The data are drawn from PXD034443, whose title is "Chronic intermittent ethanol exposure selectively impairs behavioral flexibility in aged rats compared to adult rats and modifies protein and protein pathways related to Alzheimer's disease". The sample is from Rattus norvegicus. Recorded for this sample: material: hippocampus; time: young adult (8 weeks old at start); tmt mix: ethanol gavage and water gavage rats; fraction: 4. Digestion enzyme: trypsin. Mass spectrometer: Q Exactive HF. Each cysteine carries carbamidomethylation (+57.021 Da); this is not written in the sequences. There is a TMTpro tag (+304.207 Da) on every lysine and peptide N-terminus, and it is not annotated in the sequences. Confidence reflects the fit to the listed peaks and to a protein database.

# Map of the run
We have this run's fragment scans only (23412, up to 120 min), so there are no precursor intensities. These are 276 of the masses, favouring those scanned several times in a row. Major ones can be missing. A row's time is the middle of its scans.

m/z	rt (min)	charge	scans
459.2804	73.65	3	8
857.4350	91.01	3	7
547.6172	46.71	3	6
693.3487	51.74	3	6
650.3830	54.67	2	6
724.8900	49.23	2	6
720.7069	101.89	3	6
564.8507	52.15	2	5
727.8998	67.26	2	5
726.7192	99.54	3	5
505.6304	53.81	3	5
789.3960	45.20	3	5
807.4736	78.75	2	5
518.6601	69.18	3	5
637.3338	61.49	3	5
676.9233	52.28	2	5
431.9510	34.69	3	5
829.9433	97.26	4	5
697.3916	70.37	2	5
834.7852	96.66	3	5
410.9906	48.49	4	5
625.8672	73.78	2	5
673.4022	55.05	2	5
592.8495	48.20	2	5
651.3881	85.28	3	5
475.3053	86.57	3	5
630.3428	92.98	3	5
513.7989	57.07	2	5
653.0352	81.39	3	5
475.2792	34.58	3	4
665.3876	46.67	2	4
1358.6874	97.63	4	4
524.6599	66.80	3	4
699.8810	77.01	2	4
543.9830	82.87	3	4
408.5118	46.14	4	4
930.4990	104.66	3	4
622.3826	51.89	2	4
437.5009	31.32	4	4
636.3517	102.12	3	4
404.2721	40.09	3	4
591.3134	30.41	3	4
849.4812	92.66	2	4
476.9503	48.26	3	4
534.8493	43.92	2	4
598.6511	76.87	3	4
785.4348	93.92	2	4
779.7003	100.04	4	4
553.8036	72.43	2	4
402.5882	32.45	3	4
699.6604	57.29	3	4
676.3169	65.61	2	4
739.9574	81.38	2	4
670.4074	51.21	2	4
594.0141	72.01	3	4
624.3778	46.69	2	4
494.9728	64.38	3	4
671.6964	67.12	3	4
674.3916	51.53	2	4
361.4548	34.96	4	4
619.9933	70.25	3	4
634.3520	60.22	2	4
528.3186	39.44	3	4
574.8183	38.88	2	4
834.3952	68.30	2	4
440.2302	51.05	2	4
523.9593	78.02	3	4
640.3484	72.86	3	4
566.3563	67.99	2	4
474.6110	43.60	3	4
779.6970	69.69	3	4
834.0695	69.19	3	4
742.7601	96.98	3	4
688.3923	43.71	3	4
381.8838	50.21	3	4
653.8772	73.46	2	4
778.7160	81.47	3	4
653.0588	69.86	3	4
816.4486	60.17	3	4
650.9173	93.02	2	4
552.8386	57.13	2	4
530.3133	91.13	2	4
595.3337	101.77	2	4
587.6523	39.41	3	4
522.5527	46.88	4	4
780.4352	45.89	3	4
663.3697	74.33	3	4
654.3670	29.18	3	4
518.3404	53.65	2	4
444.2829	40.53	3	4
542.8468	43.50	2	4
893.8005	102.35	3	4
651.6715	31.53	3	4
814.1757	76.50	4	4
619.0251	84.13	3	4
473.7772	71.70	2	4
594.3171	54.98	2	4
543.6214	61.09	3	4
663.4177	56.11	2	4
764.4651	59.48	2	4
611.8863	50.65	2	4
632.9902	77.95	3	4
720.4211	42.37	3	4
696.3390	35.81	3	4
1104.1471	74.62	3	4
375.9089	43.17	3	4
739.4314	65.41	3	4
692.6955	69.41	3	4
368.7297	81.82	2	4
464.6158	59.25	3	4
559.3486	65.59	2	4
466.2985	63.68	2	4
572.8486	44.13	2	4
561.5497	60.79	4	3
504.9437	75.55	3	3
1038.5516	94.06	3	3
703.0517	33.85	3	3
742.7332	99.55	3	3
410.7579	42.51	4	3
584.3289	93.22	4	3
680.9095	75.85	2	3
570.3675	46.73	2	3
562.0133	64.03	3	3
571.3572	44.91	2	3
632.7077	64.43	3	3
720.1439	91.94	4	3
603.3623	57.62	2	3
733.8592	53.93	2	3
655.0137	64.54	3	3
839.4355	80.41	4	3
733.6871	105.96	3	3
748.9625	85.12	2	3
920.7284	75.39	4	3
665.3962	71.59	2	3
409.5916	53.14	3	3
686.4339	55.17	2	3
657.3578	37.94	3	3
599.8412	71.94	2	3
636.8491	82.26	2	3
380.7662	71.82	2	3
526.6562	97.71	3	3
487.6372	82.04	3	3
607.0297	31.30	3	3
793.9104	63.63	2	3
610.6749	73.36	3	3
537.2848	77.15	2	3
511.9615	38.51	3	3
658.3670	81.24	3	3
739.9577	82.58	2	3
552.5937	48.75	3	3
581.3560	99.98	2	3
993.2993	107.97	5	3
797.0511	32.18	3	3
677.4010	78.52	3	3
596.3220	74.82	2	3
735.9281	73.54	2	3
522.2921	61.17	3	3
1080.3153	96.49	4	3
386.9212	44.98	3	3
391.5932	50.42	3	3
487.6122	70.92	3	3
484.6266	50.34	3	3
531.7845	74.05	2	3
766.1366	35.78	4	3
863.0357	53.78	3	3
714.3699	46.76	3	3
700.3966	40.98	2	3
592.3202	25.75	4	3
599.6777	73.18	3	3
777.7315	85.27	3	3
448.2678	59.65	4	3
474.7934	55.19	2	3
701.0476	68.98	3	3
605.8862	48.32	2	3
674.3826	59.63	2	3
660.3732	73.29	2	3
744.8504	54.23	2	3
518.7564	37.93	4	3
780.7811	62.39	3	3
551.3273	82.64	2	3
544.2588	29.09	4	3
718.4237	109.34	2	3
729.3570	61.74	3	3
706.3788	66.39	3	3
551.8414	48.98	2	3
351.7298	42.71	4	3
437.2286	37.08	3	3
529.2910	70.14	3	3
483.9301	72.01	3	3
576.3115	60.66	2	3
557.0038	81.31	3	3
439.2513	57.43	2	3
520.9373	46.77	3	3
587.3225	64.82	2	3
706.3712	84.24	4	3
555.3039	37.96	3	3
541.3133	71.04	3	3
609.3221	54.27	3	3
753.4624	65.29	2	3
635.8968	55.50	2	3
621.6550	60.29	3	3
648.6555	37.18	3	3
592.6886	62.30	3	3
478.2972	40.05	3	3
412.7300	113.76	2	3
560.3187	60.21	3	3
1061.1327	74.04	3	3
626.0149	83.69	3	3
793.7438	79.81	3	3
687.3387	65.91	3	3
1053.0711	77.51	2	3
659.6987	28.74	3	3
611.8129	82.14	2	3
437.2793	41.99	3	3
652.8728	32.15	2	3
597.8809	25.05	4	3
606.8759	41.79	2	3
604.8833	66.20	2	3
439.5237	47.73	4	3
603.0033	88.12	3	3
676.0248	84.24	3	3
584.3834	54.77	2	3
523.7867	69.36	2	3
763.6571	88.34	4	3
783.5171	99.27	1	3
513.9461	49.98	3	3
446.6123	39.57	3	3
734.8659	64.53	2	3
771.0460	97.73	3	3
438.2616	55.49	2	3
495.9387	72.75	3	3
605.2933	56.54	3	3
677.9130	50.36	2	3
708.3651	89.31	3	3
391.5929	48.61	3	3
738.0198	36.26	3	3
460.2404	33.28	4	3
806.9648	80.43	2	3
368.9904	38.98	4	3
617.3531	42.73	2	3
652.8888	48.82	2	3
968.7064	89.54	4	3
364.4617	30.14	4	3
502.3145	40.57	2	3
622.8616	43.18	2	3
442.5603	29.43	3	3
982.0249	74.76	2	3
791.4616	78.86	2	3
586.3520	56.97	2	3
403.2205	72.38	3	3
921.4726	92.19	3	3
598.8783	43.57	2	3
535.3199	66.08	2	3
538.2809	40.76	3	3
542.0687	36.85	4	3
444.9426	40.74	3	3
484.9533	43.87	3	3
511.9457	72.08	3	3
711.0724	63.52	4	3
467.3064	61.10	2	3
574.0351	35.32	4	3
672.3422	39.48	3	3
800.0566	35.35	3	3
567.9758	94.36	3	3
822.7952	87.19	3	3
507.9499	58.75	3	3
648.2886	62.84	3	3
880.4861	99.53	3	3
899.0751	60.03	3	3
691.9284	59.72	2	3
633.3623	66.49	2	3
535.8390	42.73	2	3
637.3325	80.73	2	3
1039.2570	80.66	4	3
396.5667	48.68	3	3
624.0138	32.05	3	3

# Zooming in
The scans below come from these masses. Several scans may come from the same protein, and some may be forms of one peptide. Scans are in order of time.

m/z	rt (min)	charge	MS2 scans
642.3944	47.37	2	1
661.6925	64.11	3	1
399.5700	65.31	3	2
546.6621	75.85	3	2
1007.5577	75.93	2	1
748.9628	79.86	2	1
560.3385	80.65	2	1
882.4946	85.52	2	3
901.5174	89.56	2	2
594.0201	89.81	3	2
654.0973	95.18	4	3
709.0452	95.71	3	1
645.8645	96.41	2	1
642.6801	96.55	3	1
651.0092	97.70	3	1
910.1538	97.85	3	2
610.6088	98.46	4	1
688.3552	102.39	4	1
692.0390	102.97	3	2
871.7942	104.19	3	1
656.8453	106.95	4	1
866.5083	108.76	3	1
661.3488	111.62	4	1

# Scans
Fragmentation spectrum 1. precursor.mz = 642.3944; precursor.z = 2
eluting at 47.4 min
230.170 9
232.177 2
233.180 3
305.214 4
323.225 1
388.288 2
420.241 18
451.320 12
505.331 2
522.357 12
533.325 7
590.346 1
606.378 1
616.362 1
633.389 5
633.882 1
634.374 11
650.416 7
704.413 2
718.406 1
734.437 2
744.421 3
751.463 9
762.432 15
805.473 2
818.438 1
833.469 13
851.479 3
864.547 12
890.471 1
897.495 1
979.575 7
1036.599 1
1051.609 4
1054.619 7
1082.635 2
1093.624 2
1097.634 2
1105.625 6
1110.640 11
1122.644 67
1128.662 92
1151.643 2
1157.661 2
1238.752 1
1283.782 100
Potential peptides:
#1 DIGTAAK (confidence 0.98)
Protein: ATP synthase lipid-binding protein (Atp5mc2, A0A8I6AM76)
Annotation: 451.320 is y1, 522.357 is y2, 751.463 is y5, 864.547 is y6, 420.241 is b1, 533.325 is b2, 590.346 is b3, 762.432 is b5, 833.469 is b6, 734.437 is y5-17, 744.421 is b5-18, 505.331 is a2, 805.473 is a6, 633.389 is prec-18^2+, 633.882 is prec-17^2+, 1283.782 is prec, 305.214 is tag ion

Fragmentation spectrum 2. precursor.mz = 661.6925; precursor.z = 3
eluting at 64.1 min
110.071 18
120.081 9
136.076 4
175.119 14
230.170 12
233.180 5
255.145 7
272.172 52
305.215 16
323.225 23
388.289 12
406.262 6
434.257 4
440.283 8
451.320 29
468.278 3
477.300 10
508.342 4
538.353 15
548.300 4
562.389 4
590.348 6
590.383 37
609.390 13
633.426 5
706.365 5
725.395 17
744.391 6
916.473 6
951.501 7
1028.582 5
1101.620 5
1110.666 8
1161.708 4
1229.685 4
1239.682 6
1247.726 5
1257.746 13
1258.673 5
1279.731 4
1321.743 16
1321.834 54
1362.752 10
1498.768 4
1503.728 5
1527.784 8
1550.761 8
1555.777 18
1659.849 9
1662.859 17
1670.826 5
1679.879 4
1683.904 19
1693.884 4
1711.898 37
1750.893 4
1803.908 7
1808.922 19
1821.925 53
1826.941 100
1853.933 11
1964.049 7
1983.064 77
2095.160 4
Potential peptides:
#1 YFETAVSRPGLGEPR (confidence 0.90)
Protein: a variant or close relative of MHC class I RT1.Ab heavy chain (Q31254)
Annotation: 175.119 is y1, 272.172 is y2, 725.395 is y7, 1239.682 is y12, 468.278 is b1, 744.391 is b3, 916.473 is b5, 1258.673 is b8, 1711.898 is b13, 255.145 is y2-17, 951.501 is y9-17, 1498.768 is y14-17, 1693.884 is b13-18, 440.283 is a1, 1683.904 is a13, 1983.064 is prec, 120.081 is imm F, 136.076 is imm Y, 305.215 is tag ion

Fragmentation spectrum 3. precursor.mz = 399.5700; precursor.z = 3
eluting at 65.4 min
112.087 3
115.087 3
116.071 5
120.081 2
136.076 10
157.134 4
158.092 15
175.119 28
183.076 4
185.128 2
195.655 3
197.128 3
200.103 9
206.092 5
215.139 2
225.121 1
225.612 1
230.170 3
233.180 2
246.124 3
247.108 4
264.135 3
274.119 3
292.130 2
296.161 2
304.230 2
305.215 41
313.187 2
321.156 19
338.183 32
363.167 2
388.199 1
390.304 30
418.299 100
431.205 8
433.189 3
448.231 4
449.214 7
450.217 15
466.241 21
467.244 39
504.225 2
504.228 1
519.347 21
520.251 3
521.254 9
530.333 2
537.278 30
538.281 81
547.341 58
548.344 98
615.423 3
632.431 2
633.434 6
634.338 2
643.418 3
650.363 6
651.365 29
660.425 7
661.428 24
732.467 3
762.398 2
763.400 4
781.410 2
Potential peptides:
#1 LELAQYR (confidence 0.99)
Protein: ATP synthase F(1) complex subunit alpha, mitochondrial (Atp5f1a, P15999)
Annotation: 175.119 is y1, 338.183 is y2, 466.241 is y3, 537.278 is y4, 650.363 is y5, 418.299 is b1, 547.341 is b2, 660.425 is b3, 158.092 is y1-17, 321.156 is y2-17, 448.231 is y3-18, 449.214 is y3-17, 520.251 is y4-17, 390.304 is a1, 519.347 is a2, 632.431 is a3, 157.134 is int. LA-28, 185.128 is int. LA, 200.103 is int. AQ, 264.135 is int. QY-28, 292.130 is int. QY, 313.187 is int. LAQ, 363.167 is int. AQY, 112.087 is imm R-17, 136.076 is imm Y, 305.215 is tag ion

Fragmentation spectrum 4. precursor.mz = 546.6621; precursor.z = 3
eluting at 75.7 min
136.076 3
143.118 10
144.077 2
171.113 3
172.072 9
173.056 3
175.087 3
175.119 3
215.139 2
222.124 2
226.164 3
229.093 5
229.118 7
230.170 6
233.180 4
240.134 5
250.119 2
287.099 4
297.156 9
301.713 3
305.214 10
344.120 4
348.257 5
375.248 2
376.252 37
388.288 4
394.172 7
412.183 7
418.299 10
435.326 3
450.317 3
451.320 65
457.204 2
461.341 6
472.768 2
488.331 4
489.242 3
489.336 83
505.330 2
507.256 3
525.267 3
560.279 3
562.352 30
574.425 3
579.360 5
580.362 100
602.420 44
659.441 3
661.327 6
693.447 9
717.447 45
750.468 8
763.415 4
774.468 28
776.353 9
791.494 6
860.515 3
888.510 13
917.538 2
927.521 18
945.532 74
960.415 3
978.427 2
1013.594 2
Potential peptides:
#1 AILDGNGLEK (confidence 0.99)
Protein: Prostaglandin reductase 2 (Ptgr2, Q5BK81)
Annotation: 451.320 is y1, 226.164 is y1^2+, 580.362 is y2, 693.447 is y3, 750.468 is y4, 376.252 is b1, 489.336 is b2, 602.420 is b3, 717.447 is b4, 774.468 is b5, 888.510 is b6, 945.532 is b7, 562.352 is y2-18, 927.521 is b7-18, 348.257 is a1, 461.341 is a2, 574.425 is a3, 860.515 is a6, 917.538 is a7, 143.118 is int. GL-28, 144.077 is int. GN-28, 171.113 is int. GL, 172.072 is int. GN, 173.056 is int. DG, 229.093 is int. GNG, 229.118 is int. LD, 287.099 is int. DGN, 344.120 is int. DGNG, 305.214 is tag ion

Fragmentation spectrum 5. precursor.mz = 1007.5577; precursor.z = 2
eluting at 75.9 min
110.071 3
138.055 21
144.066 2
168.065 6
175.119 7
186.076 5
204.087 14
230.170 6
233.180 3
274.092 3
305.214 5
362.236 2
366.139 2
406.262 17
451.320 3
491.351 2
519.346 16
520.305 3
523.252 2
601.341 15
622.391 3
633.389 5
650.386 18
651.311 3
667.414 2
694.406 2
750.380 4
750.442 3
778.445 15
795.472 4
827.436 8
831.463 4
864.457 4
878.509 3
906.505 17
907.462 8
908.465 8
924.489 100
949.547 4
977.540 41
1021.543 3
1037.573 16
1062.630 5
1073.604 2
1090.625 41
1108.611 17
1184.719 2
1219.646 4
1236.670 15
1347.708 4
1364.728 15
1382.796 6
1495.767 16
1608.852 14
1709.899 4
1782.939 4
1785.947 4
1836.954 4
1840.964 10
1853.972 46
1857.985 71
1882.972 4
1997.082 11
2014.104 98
Potential peptides:
#1 TLMQQALPPEAQQVR (confidence 0.99)
Protein: Golgi associated, gamma adaptin ear containing, ARF binding protein 1 (Gga1, A0A8I6GLY6)
Annotation: 175.119 is y1, 601.341 is y5, 827.436 is y7, 924.489 is y8, 1037.573 is y9, 1108.611 is y10, 1236.670 is y11, 1364.728 is y12, 1495.767 is y13, 1608.852 is y14, 406.262 is b1, 519.346 is b2, 650.386 is b3, 778.445 is b4, 906.505 is b5, 977.540 is b6, 1090.625 is b7, 907.462 is y8-17, 1219.646 is y11-17, 1347.708 is y12-17, 1073.604 is b7-17, 491.351 is a2, 622.391 is a3, 878.509 is a5, 949.547 is a6, 1062.630 is a7, 2014.104 is prec, 523.252 is int. PPEAQ, 651.311 is int. PPEAQQ, 305.214 is tag ion, 908.465 is y8-17 isotope

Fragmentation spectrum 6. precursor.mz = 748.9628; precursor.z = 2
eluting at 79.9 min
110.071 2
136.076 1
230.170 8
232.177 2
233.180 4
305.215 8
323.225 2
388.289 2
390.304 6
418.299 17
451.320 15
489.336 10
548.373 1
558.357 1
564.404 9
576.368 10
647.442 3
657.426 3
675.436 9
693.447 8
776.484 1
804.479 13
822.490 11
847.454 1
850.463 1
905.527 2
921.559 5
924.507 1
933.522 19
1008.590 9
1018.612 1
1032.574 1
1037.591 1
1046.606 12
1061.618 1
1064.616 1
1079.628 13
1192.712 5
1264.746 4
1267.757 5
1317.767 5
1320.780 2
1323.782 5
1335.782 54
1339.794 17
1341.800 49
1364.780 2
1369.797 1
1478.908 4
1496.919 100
Potential peptides:
#1 LASVEELK (confidence 0.99)
Protein: Pyruvate dehydrogenase E1 component subunit alpha, somatic form, mitochondrial (Pdha1, P26284)
Annotation: 451.320 is y1, 564.404 is y2, 693.447 is y3, 822.490 is y4, 921.559 is y5, 1008.590 is y6, 1079.628 is y7, 418.299 is b1, 489.336 is b2, 576.368 is b3, 675.436 is b4, 804.479 is b5, 933.522 is b6, 1046.606 is b7, 1061.618 is y7-18, 558.357 is b3-18, 657.426 is b4-18, 390.304 is a1, 548.373 is a3, 647.442 is a4, 776.484 is a5, 905.527 is a6, 1018.612 is a7, 1496.919 is prec, 305.215 is tag ion

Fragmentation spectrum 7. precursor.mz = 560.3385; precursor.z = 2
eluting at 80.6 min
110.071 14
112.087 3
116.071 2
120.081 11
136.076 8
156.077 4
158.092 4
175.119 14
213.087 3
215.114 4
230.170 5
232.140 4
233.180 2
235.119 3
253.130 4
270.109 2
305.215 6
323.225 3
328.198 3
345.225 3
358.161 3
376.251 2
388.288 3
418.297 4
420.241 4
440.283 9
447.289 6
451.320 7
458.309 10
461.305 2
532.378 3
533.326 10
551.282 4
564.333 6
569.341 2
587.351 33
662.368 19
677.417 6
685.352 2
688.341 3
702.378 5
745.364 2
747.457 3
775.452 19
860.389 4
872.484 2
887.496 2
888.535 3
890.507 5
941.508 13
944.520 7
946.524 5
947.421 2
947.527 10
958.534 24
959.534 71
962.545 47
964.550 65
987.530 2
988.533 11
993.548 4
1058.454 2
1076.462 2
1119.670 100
Potential peptides:
#1 LDELIGR (confidence 0.50)
#2 LDELLGR (confidence 0.50)
I/L variants: identical fragment masses.
Protein: Guanylate cyclase soluble subunit alpha-2 (Gucy1a2, Q9WVI4)
Annotation (top candidate): 175.119 is y1, 232.140 is y2, 345.225 is y3, 458.309 is y4, 587.351 is y5, 702.378 is y6, 418.297 is b1, 533.326 is b2, 662.368 is b3, 775.452 is b4, 888.535 is b5, 158.092 is y1-17, 215.114 is y2-17, 328.198 is y3-17, 569.341 is y5-18, 685.352 is y6-17, 747.457 is a4, 1119.670 is prec, 358.161 is int. DEL, 112.087 is imm R-17, 305.215 is tag ion

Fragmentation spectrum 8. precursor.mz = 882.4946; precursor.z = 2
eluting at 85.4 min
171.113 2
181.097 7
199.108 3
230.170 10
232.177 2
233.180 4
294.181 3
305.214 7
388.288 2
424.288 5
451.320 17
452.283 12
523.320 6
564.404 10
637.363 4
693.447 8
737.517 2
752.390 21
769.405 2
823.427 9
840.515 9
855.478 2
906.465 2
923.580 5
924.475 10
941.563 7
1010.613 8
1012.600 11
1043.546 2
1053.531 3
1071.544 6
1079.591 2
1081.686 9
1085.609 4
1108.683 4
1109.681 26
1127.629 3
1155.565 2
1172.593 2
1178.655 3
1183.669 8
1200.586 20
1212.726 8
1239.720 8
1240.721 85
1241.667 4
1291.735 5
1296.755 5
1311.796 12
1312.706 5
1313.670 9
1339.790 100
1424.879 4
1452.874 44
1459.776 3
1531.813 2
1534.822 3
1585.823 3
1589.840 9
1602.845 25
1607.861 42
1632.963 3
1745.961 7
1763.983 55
Potential peptides:
#1 FANDATFEIK (confidence 0.99)
Protein: Pyruvate dehydrogenase E1 component subunit alpha, somatic form, mitochondrial (Pdha1, P26284)
Annotation: 451.320 is y1, 564.404 is y2, 693.447 is y3, 840.515 is y4, 941.563 is y5, 1012.600 is y6, 1127.629 is y7, 1241.667 is y8, 1312.706 is y9, 452.283 is b1, 523.320 is b2, 637.363 is b3, 752.390 is b4, 823.427 is b5, 924.475 is b6, 1071.544 is b7, 1200.586 is b8, 1313.670 is b9, 906.465 is b6-18, 1053.531 is b7-18, 424.288 is a1, 1043.546 is a7, 1172.593 is a8, 1763.983 is prec, 305.214 is tag ion

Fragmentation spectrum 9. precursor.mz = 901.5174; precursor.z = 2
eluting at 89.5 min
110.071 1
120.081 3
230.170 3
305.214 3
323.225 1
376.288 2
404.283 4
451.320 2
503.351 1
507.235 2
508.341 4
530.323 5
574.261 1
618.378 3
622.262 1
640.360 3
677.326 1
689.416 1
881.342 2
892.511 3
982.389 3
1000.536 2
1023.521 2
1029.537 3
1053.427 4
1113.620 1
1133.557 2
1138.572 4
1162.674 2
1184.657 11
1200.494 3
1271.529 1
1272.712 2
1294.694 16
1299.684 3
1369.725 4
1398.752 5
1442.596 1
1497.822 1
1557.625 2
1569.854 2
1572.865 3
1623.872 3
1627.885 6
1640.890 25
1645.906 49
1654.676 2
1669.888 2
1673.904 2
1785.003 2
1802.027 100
Potential peptides:
#1 VVDALGNAIDGK with a sodium ion in place of a proton (+21.982 Da); the site is not settled (confidence 0.90)
Protein: ATP synthase F(1) complex subunit alpha, mitochondrial (Atp5f1a, P15999)
Annotation: 451.320 is y1, 508.341 is y2, 1000.536 is y7, 1113.620 is y8, 1184.657 is y9, 1299.684 is y10, 1398.752 is y11, 404.283 is b1, 503.351 is b2, 618.378 is b3, 689.416 is b4, 1294.694 is b10, 376.288 is a1, 892.511 is prec-18^2+, 1802.027 is prec, 305.214 is tag ion

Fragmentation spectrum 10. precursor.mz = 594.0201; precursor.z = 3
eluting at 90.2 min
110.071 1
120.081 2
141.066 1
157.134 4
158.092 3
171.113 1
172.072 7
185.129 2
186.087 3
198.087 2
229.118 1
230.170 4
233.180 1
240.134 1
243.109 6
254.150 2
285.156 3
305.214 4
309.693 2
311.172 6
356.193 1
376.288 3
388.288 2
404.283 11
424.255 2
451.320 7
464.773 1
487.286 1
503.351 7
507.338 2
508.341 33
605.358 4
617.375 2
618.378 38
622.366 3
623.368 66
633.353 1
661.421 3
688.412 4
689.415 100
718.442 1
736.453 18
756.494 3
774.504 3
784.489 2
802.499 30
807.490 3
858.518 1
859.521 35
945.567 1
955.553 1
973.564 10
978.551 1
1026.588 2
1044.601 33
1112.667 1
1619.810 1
Compared with scan 9, this peptide measures about 21.98 Da lighter. Recurring here: that scan's b1, b2, b3, b4, y1 and y2. Moved by the same mass: that scan's y7 to 978.551.
Potential peptides:
#1 VVDALGNAIDGK (confidence 0.99)
Protein: ATP synthase F(1) complex subunit alpha, mitochondrial (Atp5f1a, P15999)
Annotation: 451.320 is y1, 508.341 is y2, 623.368 is y3, 736.453 is y4, 807.490 is y5, 978.551 is y7, 404.283 is b1, 503.351 is b2, 618.378 is b3, 689.415 is b4, 802.499 is b5, 859.521 is b6, 973.564 is b7, 1044.601 is b8, 605.358 is y3-18, 718.442 is y4-18, 784.489 is b5-18, 955.553 is b7-18, 1026.588 is b8-18, 376.288 is a1, 661.421 is a4, 774.504 is a5, 945.567 is a7, 157.134 is int. AL-28, 158.092 is int. NA-28, 171.113 is int. LG, 172.072 is int. GN, 185.129 is int. AL, 186.087 is int. NA, 229.118 is int. ID, 243.109 is int. GNA, 285.156 is int. LGN, 356.193 is int. ALGN, 305.214 is tag ion

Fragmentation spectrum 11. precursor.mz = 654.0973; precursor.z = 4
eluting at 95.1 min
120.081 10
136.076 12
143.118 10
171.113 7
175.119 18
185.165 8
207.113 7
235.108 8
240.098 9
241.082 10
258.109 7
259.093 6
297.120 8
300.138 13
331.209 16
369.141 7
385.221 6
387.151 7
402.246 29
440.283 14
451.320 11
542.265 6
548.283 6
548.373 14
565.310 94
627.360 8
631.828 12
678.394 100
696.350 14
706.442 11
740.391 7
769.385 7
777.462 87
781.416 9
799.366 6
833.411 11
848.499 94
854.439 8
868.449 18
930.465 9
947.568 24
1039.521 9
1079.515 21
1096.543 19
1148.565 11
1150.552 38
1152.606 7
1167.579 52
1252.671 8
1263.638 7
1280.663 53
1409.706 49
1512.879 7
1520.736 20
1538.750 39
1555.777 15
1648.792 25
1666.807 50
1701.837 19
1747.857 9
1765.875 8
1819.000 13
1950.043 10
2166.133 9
Potential peptides:
#1 QGQYSPMAIEEQVAVIYAGVR (confidence 0.99)
Protein: ATP synthase F(1) complex subunit alpha, mitochondrial (Atp5f1a, P15999)
Annotation: 175.119 is y1, 331.209 is y3, 402.246 is y4, 565.310 is y5, 678.394 is y6, 777.462 is y7, 848.499 is y8, 947.568 is y9, 781.416 is b4, 868.449 is b5, 1096.543 is b7, 1167.579 is b8, 1280.663 is b9, 1409.706 is b10, 1538.750 is b11, 1666.807 is b12, 1765.875 is b13, 385.221 is y4-17, 548.283 is y5-17, 1079.515 is b7-17, 1150.552 is b8-17, 1263.638 is b9-17, 1520.736 is b11-18, 1648.792 is b12-18, 1747.857 is b13-18, 1252.671 is a9, 143.118 is int. VA-28, 171.113 is int. VA, 207.113 is int. YA-28, 235.108 is int. YA, 240.098 is int. EQ-18, 241.082 is int. EE-18, 258.109 is int. EQ, 259.093 is int. EE, 300.138 is int. PMA, 369.141 is int. EEQ-18, 387.151 is int. EEQ, 542.265 is int. PMAIE, 136.076 is imm Y

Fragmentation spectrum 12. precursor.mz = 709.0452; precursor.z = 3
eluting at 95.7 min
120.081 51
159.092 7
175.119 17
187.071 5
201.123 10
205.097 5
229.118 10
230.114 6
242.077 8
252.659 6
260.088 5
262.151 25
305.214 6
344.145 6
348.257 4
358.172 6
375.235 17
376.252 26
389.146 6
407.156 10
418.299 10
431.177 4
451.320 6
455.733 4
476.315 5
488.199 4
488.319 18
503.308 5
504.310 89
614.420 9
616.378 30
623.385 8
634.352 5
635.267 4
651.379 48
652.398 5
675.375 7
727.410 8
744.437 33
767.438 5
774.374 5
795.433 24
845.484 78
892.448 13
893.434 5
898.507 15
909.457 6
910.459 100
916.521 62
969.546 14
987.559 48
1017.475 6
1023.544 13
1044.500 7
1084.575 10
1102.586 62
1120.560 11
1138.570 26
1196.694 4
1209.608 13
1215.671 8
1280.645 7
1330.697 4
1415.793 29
Potential peptides:
#1 AQFGSDLDAATQQLLSR (confidence 0.99)
Protein: ATP synthase F(1) complex subunit alpha, mitochondrial (Atp5f1a, P15999)
Annotation: 175.119 is y1, 262.151 is y2, 375.235 is y3, 488.319 is y4, 616.378 is y5, 744.437 is y6, 845.484 is y7, 916.521 is y8, 987.559 is y9, 1102.586 is y10, 1215.671 is y11, 1330.697 is y12, 376.252 is b1, 504.310 is b2, 651.379 is b3, 795.433 is b5, 910.459 is b6, 1023.544 is b7, 1138.570 is b8, 1209.608 is b9, 1280.645 is b10, 727.410 is y6-17, 898.507 is y8-18, 969.546 is y9-18, 1084.575 is y10-18, 634.352 is b3-17, 892.448 is b6-18, 893.434 is b6-17, 1120.560 is b8-18, 348.257 is a1, 476.315 is a2, 623.385 is a3, 767.438 is a5, 187.071 is int. DA, 201.123 is int. LS, 205.097 is int. FG, 229.118 is int. DL, 230.114 is int. TQ, 242.077 is int. GSD-18, 260.088 is int. GSD, 344.145 is int. DLD, 358.172 is int. TQQ, 407.156 is int. FGSD, 431.177 is int. SDLD, 120.081 is imm F, 305.214 is tag ion

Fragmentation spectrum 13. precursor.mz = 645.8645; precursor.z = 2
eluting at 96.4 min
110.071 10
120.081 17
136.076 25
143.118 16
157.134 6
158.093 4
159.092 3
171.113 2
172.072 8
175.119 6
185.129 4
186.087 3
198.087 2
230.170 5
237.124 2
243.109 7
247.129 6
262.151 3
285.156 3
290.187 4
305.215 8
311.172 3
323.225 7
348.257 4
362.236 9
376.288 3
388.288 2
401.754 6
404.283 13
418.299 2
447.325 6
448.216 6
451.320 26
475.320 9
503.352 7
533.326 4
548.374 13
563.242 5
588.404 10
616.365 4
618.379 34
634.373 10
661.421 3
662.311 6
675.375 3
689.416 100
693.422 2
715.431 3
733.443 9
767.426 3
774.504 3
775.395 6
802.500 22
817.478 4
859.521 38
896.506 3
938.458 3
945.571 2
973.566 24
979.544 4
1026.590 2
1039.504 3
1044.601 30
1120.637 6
Against scan 10, the neutral mass is about 489.32 Da lighter. Shared peaks include scan 10's b1, b2, b3, b4, b5, b6, b7 and b8. Shifted by that mass: scan 10's y4 to 247.129 (y2 here).
Potential peptides:
#1 VVDALGNAID (confidence 0.99)
Protein: ATP synthase F(1) complex subunit alpha, mitochondrial (Atp5f1a, P15999)
Annotation: 247.129 is y2, 404.283 is b1, 503.352 is b2, 618.379 is b3, 689.416 is b4, 802.500 is b5, 859.521 is b6, 973.566 is b7, 1044.601 is b8, 1026.590 is b8-18, 376.288 is a1, 661.421 is a4, 774.504 is a5, 945.571 is a7, 143.118 is int. LG-28, 157.134 is int. AL-28, 158.093 is int. NA-28, 171.113 is int. LG, 172.072 is int. GN, 185.129 is int. AL, 186.087 is int. NA, 243.109 is int. GNA, 285.156 is int. LGN, 305.215 is tag ion

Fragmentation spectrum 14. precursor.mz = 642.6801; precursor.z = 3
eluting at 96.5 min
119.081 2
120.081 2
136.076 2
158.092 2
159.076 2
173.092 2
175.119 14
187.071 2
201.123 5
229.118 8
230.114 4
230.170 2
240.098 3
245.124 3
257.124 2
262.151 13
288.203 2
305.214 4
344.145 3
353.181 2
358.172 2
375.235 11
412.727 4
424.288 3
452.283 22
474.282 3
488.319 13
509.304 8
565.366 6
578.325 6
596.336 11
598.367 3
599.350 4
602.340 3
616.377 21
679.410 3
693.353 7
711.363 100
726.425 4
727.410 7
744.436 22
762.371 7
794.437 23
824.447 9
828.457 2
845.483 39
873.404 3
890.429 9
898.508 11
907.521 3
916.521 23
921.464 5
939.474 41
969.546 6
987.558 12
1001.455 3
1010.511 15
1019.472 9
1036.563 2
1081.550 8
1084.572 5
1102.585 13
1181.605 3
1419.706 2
Against scan 12, the neutral mass is about 199.10 Da lighter. The peaks in common include scan 12's y3, y4, y5, y6, y7, y8, y9 and y10. Shifted by that mass: that scan's b3 to 452.283 (b1 here), b5 to 596.336 (b3 here), b6 to 711.363 (b4 here), b7 to 824.447 (b5 here), b8 to 939.474 (b6 here).
Potential peptides:
#1 FGSDLDAATQQLLSR (confidence 0.99)
Protein: ATP synthase F(1) complex subunit alpha, mitochondrial (Atp5f1a, P15999)
Annotation: 175.119 is y1, 262.151 is y2, 375.235 is y3, 488.319 is y4, 616.377 is y5, 744.436 is y6, 845.483 is y7, 916.521 is y8, 987.558 is y9, 1102.585 is y10, 452.283 is b1, 509.304 is b2, 596.336 is b3, 711.363 is b4, 824.447 is b5, 939.474 is b6, 1010.511 is b7, 1081.550 is b8, 158.092 is y1-17, 245.124 is y2-17, 598.367 is y5-18, 599.350 is y5-17, 726.425 is y6-18, 727.410 is y6-17, 828.457 is y7-17, 898.508 is y8-18, 969.546 is y9-18, 1084.572 is y10-18, 578.325 is b3-18, 693.353 is b4-18, 921.464 is b6-18, 424.288 is a1, 159.076 is int. DA-28, 173.092 is int. AT, 187.071 is int. DA, 201.123 is int. LS, 229.118 is int. DL, 230.114 is int. TQ, 257.124 is int. QQ, 344.145 is int. DLD, 358.172 is int. TQQ, 120.081 is imm F, 305.214 is tag ion

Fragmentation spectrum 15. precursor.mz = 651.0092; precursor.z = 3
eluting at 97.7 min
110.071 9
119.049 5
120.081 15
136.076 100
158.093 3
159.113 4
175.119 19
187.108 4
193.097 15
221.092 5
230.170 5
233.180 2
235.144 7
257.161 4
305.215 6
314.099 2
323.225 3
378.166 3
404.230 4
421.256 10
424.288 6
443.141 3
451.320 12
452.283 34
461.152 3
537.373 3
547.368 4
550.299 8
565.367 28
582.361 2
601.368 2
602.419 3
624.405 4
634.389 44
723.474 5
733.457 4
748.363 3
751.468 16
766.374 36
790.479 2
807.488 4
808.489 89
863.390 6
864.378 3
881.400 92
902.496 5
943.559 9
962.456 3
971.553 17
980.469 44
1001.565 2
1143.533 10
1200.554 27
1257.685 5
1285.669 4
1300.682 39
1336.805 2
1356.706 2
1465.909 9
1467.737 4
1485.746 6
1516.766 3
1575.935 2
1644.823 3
Potential peptides:
#1 FISVGYVDDTEFVR (confidence 0.99)
Protein: MHC class I RT1.Ab heavy chain (Q31254)
Annotation: 175.119 is y1, 421.256 is y3, 550.299 is y4, 766.374 is y6, 881.400 is y7, 980.469 is y8, 1143.533 is y9, 1200.554 is y10, 452.283 is b1, 565.367 is b2, 751.468 is b4, 808.489 is b5, 971.553 is b6, 1300.682 is b9, 158.093 is y1-17, 257.161 is y2-17, 404.230 is y3-17, 748.363 is y6-18, 863.390 is y7-18, 864.378 is y7-17, 962.456 is y8-18, 634.389 is b3-18, 733.457 is b4-18, 790.479 is b5-18, 424.288 is a1, 537.373 is a2, 624.405 is a3, 723.474 is a4, 943.559 is a6, 159.113 is int. SV-28, 187.108 is int. SV, 193.097 is int. GY-28, 221.092 is int. GY, 378.166 is int. YVD, 461.152 is int. DDTE, 120.081 is imm F, 136.076 is imm Y, 305.215 is tag ion

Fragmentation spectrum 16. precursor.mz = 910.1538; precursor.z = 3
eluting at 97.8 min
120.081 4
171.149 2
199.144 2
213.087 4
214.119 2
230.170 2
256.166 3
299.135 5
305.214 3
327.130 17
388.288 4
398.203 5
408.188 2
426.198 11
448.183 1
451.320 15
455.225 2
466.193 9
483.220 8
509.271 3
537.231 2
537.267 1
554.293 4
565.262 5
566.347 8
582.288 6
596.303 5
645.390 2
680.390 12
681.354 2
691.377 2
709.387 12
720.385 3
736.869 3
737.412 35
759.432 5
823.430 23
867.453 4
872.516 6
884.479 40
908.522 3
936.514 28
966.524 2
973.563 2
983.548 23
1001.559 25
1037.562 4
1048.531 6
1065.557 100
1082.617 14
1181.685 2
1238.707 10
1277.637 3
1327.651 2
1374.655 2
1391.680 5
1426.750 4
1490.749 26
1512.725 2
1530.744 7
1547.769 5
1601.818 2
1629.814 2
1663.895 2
Potential peptides:
#1 GM[+15.9949]SLNLEPDNVGVVVFGNDK (confidence 0.99)
Protein: ATP synthase F(1) complex subunit alpha, mitochondrial (Atp5f1a, P15999)
Annotation: 451.320 is y1, 566.347 is y2, 680.390 is y3, 737.412 is y4, 884.479 is y5, 983.548 is y6, 1082.617 is y7, 1181.685 is y8, 1238.707 is y9, 1663.895 is y13, 509.271 is b2, 596.303 is b3, 709.387 is b4, 823.430 is b5, 936.514 is b6, 1065.557 is b7, 1277.637 is b9, 1391.680 is b10, 1490.749 is b11, 1547.769 is b12, 720.385 is y4-17, 867.453 is y5-17, 966.524 is y6-17, 645.390 is b4-64, 691.377 is b4-18, 759.432 is b5-64, 872.516 is b6-64, 1001.559 is b7-64, 1048.531 is b7-17, 1374.655 is b10-17, 1426.750 is b11-64, 1530.744 is b12-17, 1629.814 is b13-17, 908.522 is a6, 1037.562 is a7, 171.149 is int. VV-28, 199.144 is int. VV, 213.087 is int. PD, 214.119 is int. NV, 256.166 is int. VGV, 327.130 is int. PDN, 426.198 is int. PDNV, 483.220 is int. PDNVG, 582.288 is int. PDNVGV, 120.081 is imm F, 305.214 is tag ion

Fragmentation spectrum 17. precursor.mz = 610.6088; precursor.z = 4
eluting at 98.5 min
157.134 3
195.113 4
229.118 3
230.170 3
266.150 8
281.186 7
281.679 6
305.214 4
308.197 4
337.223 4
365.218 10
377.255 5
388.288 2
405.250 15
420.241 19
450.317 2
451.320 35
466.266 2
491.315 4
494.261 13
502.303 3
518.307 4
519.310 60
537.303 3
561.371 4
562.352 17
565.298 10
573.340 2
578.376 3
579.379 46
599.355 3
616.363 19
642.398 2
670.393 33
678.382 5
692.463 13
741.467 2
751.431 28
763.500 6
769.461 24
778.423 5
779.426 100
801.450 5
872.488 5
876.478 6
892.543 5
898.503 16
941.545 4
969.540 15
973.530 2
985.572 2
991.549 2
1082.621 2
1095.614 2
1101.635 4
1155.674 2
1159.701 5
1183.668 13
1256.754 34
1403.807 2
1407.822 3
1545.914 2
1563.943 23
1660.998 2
Potential peptides:
#1 DVPYPPPLPPAVEAIQK (confidence 0.99)
Protein: Prostaglandin reductase 2 (Ptgr2, Q5BK81)
Annotation: 451.320 is y1, 579.379 is y2, 692.463 is y3, 763.500 is y4, 892.543 is y5, 1159.701 is y8, 1256.754 is y9, 1563.943 is y12, 1660.998 is y13, 420.241 is b1, 519.310 is b2, 616.363 is b3, 779.426 is b4, 876.478 is b5, 973.530 is b6, 1183.668 is b8, 561.371 is y2-18, 562.352 is y2-17, 281.679 is y2-17^2+, 491.315 is a2, 751.431 is a4, 1155.674 is a8, 195.113 is int. PP, 229.118 is int. VE, 266.150 is int. PPA, 308.197 is int. PPL, 365.218 is int. PPAV, 405.250 is int. PPPL, 494.261 is int. PPAVE, 502.303 is int. PPPLP, 565.298 is int. PPAVEA, 573.340 is int. PPLPPA, 599.355 is int. PPPLPP, 305.214 is tag ion

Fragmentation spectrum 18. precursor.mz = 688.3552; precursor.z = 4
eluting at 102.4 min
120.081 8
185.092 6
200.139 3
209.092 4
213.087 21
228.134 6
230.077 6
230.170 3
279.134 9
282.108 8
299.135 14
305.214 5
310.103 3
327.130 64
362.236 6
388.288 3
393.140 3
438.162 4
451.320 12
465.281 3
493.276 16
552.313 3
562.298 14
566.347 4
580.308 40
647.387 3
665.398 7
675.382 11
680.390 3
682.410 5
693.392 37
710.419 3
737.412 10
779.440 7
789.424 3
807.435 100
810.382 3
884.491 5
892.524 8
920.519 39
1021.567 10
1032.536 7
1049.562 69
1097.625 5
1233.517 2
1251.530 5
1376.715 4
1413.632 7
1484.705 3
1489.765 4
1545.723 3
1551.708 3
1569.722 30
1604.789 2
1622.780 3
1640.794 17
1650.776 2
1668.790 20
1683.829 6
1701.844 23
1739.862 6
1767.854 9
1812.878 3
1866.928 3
Against scan 16, this peptide measures about 21.95 Da heavier. Shared peaks include that scan's y1, y2, y3 and y4. Shifted by that mass: that scan's b10 to 1413.632, b12 to 1569.722.
Potential peptides:
#1 GMSLNLEPDNVGVVVFGNDK + a calcium ion in place of two protons (+37.947 Da) (site open) (confidence 0.90)
Protein: ATP synthase F(1) complex subunit alpha, mitochondrial (Atp5f1a, P15999)
Annotation: 451.320 is y1, 566.347 is y2, 680.390 is y3, 737.412 is y4, 1604.789 is y12, 1701.844 is y13, 362.236 is b1, 493.276 is b2, 580.308 is b3, 693.392 is b4, 807.435 is b5, 920.519 is b6, 1049.562 is b7, 1413.632 is b10, 1569.722 is b12, 1668.790 is b13, 1767.854 is b14, 1866.928 is b15, 1683.829 is y13-18, 1812.878 is y14-18, 562.298 is b3-18, 675.382 is b4-18, 789.424 is b5-18, 1032.536 is b7-17, 1551.708 is b12-18, 1650.776 is b13-18, 465.281 is a2, 552.313 is a3, 665.398 is a4, 779.440 is a5, 892.524 is a6, 1021.567 is a7, 1640.794 is a13, 1739.862 is a14, 200.139 is int. LN-28, 228.134 is int. LN, 230.077 is int. ND, 120.081 is imm F, 305.214 is tag ion

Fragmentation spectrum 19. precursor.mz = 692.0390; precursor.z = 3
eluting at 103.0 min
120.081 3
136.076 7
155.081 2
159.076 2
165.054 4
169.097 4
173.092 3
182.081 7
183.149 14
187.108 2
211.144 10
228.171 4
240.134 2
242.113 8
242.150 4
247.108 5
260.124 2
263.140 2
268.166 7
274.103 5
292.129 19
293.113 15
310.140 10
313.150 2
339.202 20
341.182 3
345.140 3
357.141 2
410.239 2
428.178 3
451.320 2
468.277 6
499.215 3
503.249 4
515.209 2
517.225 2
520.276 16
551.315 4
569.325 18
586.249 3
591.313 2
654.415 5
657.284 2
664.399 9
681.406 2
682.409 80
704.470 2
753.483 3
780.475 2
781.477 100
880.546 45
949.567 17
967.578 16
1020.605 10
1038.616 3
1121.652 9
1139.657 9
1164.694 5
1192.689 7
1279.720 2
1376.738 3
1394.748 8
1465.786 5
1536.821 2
Potential peptides:
#1 YTIVVSATASDAAPLQY (confidence 0.99)
Protein: ATP synthase F(1) complex subunit alpha, mitochondrial (Atp5f1a, P15999)
Annotation: 182.081 is y1, 310.140 is y2, 520.276 is y4, 591.313 is y5, 468.277 is b1, 569.325 is b2, 682.409 is b3, 781.477 is b4, 880.546 is b5, 967.578 is b6, 1038.616 is b7, 1139.657 is b8, 292.129 is y2-18, 293.113 is y2-17, 503.249 is y4-17, 551.315 is b2-18, 664.399 is b3-18, 949.567 is b6-18, 1020.605 is b7-18, 1121.652 is b8-18, 1192.689 is b9-18, 1279.720 is b10-18, 1394.748 is b11-18, 1465.786 is b12-18, 1536.821 is b13-18, 654.415 is a3, 753.483 is a4, 155.081 is int. AT-18, 159.076 is int. SA, 169.097 is int. AP, 173.092 is int. AT, 183.149 is int. PL-28, 187.108 is int. VS, 211.144 is int. PL, 240.134 is int. AAP, 242.113 is int. SAT-18, 242.150 is int. LQ, 260.124 is int. SAT, 274.103 is int. ASD, 339.202 is int. PLQ, 345.140 is int. ASDA, 410.239 is int. APLQ, 136.076 is imm Y

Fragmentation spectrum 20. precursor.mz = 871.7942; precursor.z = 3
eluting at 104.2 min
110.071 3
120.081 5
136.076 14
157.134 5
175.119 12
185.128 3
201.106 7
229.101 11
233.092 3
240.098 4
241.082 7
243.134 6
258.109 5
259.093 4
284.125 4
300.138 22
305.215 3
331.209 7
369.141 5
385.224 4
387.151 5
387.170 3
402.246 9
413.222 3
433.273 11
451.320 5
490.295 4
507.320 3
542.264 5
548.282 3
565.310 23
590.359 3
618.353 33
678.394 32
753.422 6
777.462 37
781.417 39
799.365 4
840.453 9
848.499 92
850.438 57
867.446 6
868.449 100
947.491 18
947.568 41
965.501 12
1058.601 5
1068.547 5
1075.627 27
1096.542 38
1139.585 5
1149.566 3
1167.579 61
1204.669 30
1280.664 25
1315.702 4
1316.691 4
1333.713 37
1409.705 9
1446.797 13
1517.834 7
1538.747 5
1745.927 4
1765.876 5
The same neutral mass as scan 11, in a different charge state, but 9 min later. The peaks in common include scan 11's y1, y3, y4, y5, y6, y7, y8 and y9.
Potential peptides:
#1 QGQYSPMAIEEQVAVIYAGVR (confidence 0.99)
Protein: ATP synthase F(1) complex subunit alpha, mitochondrial (Atp5f1a, P15999)
Annotation: 175.119 is y1, 331.209 is y3, 402.246 is y4, 565.310 is y5, 678.394 is y6, 777.462 is y7, 848.499 is y8, 947.568 is y9, 1075.627 is y10, 1204.669 is y11, 1333.713 is y12, 1446.797 is y13, 1517.834 is y14, 1745.927 is y16, 433.273 is b1, 490.295 is b2, 618.353 is b3, 781.417 is b4, 868.449 is b5, 965.501 is b6, 1096.542 is b7, 1167.579 is b8, 1280.664 is b9, 1409.705 is b10, 1538.747 is b11, 1765.876 is b13, 548.282 is y5-17, 1058.601 is y10-17, 1315.702 is y12-18, 1316.691 is y12-17, 850.438 is b5-18, 947.491 is b6-18, 1149.566 is b8-18, 590.359 is a3, 753.422 is a4, 840.453 is a5, 1068.547 is a7, 1139.585 is a8, 157.134 is int. AI-28, 185.128 is int. AI, 201.106 is int. PM-28, 229.101 is int. PM, 240.098 is int. EQ-18, 241.082 is int. EE-18, 243.134 is int. IE, 258.109 is int. EQ, 259.093 is int. EE, 300.138 is int. PMA, 369.141 is int. EEQ-18, 387.151 is int. EEQ, 387.170 is int. SPMA, 413.222 is int. PMAI, 542.264 is int. PMAIE, 136.076 is imm Y, 305.215 is tag ion

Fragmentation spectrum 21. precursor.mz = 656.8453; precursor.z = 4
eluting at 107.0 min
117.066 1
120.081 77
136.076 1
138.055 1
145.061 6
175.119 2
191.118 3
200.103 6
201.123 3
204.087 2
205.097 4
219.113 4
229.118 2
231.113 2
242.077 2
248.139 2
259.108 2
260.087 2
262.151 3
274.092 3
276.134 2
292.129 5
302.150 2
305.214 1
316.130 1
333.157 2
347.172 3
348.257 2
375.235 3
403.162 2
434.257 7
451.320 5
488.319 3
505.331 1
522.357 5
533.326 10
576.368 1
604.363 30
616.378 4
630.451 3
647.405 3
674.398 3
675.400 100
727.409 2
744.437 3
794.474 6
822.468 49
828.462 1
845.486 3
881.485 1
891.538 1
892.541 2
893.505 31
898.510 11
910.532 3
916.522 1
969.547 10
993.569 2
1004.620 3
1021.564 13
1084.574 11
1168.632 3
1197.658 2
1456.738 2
Potential peptides: no reliable match

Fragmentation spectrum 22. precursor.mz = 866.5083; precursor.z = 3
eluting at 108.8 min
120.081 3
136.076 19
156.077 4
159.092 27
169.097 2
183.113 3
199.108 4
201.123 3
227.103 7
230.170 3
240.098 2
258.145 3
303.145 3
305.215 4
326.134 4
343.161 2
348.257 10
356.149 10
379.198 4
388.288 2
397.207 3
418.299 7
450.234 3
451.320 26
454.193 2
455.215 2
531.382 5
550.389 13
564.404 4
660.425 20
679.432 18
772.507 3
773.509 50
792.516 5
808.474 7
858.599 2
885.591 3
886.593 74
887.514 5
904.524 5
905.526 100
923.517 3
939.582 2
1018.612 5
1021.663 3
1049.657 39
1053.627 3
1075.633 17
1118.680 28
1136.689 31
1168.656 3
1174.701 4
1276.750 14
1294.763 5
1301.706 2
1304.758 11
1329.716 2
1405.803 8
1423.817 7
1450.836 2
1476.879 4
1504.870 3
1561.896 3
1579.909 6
Potential peptides:
#1 ILELLYSWTVGLPEEVK (confidence 0.99)
Protein: Golgi associated, gamma adaptin ear containing, ARF binding protein 1 (Gga1, A0A8I6GLY6)
Annotation: 451.320 is y1, 550.389 is y2, 679.432 is y3, 808.474 is y4, 905.526 is y5, 1018.612 is y6, 1075.633 is y7, 1174.701 is y8, 418.299 is b1, 531.382 is b2, 660.425 is b3, 773.509 is b4, 886.593 is b5, 1049.657 is b6, 1136.689 is b7, 1423.817 is b9, 1579.909 is b11, 887.514 is y5-18, 1118.680 is b7-18, 1304.758 is b8-18, 1405.803 is b9-18, 1504.870 is b10-18, 1561.896 is b11-18, 858.599 is a5, 1021.663 is a6, 183.113 is int. TV-18, 199.108 is int. PE-28, 201.123 is int. TV, 227.103 is int. PE, 258.145 is int. TVG, 397.207 is int. GLPE, 455.215 is int. PEEV, 136.076 is imm Y, 159.092 is imm W, 305.215 is tag ion

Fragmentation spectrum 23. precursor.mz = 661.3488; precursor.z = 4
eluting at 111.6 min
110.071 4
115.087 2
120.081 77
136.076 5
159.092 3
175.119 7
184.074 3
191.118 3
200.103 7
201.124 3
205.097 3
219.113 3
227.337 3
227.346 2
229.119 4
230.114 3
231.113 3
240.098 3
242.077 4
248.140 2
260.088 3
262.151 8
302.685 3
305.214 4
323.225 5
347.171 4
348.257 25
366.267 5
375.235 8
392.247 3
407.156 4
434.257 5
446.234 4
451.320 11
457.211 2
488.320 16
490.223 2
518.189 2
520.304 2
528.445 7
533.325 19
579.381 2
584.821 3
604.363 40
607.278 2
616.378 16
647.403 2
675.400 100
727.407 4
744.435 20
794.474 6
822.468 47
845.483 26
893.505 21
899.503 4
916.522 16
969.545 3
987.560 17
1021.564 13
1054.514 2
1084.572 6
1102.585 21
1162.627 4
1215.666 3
Against scan 12, the neutral mass is about 517.25 Da heavier. Shared peaks include scan 12's y4, y5, y6, y7, y8, y9, y10 and y11. Moved by the same mass: that scan's b1 to 893.505 (b6 here), b2 to 1021.564 (b7 here).
Potential peptides:
#1 EVAAFAQFGSDLDAATQQLLSR (confidence 0.99)
Protein: ATP synthase F(1) complex subunit alpha, mitochondrial (Atp5f1a, P15999)
Annotation: 175.119 is y1, 262.151 is y2, 375.235 is y3, 488.320 is y4, 616.378 is y5, 744.435 is y6, 845.483 is y7, 916.522 is y8, 987.560 is y9, 1102.585 is y10, 1215.666 is y11, 434.257 is b1, 533.325 is b2, 604.363 is b3, 675.400 is b4, 822.468 is b5, 893.505 is b6, 1021.564 is b7, 727.407 is y6-17, 969.545 is y9-18, 1084.572 is y10-18, 647.403 is a4, 794.474 is a5, 191.118 is int. AF-28, 200.103 is int. AQ, 201.124 is int. LS, 205.097 is int. FG, 219.113 is int. AF, 229.119 is int. DL, 230.114 is int. TQ, 242.077 is int. GSD-18, 260.088 is int. GSD, 347.171 is int. FAQ, 407.156 is int. FGSD, 120.081 is imm F, 305.214 is tag ion

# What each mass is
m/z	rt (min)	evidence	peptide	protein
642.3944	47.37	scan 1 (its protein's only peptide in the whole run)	DIGTAAK	Atp5mc2 (rests on one peptide)
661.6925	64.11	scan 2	YFETAVSRPGLGEPR	a variant or close relative of MHC class I RT1.Ab heavy chain (Q31254)
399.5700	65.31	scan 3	LELAQYR	Atp5f1a
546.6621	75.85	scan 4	AILDGNGLEK	Ptgr2
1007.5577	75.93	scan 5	TLMQQALPPEAQQVR	Gga1
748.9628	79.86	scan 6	LASVEELK	Pdha1
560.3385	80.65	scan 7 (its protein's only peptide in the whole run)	LDELIGR (I or L uncertain)	Gucy1a2 (rests on one peptide)
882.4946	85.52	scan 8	FANDATFEIK	Pdha1
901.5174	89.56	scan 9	VVDALGNAIDGK with a sodium ion in place of a proton (+21.982 Da) (unlocalised)	Atp5f1a
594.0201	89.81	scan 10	VVDALGNAIDGK	Atp5f1a
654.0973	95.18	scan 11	QGQYSPMAIEEQVAVIYAGVR	Atp5f1a
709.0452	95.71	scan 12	AQFGSDLDAATQQLLSR	Atp5f1a
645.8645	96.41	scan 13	VVDALGNAID	Atp5f1a
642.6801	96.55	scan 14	FGSDLDAATQQLLSR	Atp5f1a
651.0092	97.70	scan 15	FISVGYVDDTEFVR	MHC class I RT1.Ab heavy chain (Q31254)
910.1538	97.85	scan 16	GM[+15.9949]SLNLEPDNVGVVVFGNDK	Atp5f1a
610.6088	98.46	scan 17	DVPYPPPLPPAVEAIQK	Ptgr2
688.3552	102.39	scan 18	GMSLNLEPDNVGVVVFGNDK with a calcium ion in place of two protons (+37.947 Da) (unlocalised)	Atp5f1a
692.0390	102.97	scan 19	YTIVVSATASDAAPLQY	Atp5f1a
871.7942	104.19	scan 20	QGQYSPMAIEEQVAVIYAGVR	Atp5f1a
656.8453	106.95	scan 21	not assigned	-
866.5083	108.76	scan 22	ILELLYSWTVGLPEEVK	Gga1
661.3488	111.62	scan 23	EVAAFAQFGSDLDAATQQLLSR	Atp5f1a

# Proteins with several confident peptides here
- Scans 2 and 15: 2 peptides of MHC class I RT1.Ab heavy chain (Q31254) or of its close relatives.
- Scans 3, 9, 10, 11, 12, 13, 14, 16, 18, 19, 20 and 23: 9 peptides of ATP synthase F(1) complex subunit alpha, mitochondrial (Atp5f1a, P15999). These scans cover residues 104-123, 150-161, 271-287, 435-463 and 473-493 of its 553 residues.
- Scans 4 and 17: 2 peptides of Prostaglandin reductase 2 (Ptgr2, Q5BK81). These scans cover residues 107-116 and 262-278 of its 351 residues.
- Scans 5 and 22: 2 peptides of Golgi associated, gamma adaptin ear containing, ARF binding protein 1 (Gga1, A0A8I6GLY6). These scans cover residues 115-131 and 428-442 of its 635 residues.
- Scans 6 and 8: 2 peptides of Pyruvate dehydrogenase E1 component subunit alpha, somatic form, mitochondrial (Pdha1, P26284). These scans cover residues 30-39 and 329-336 of its 390 residues.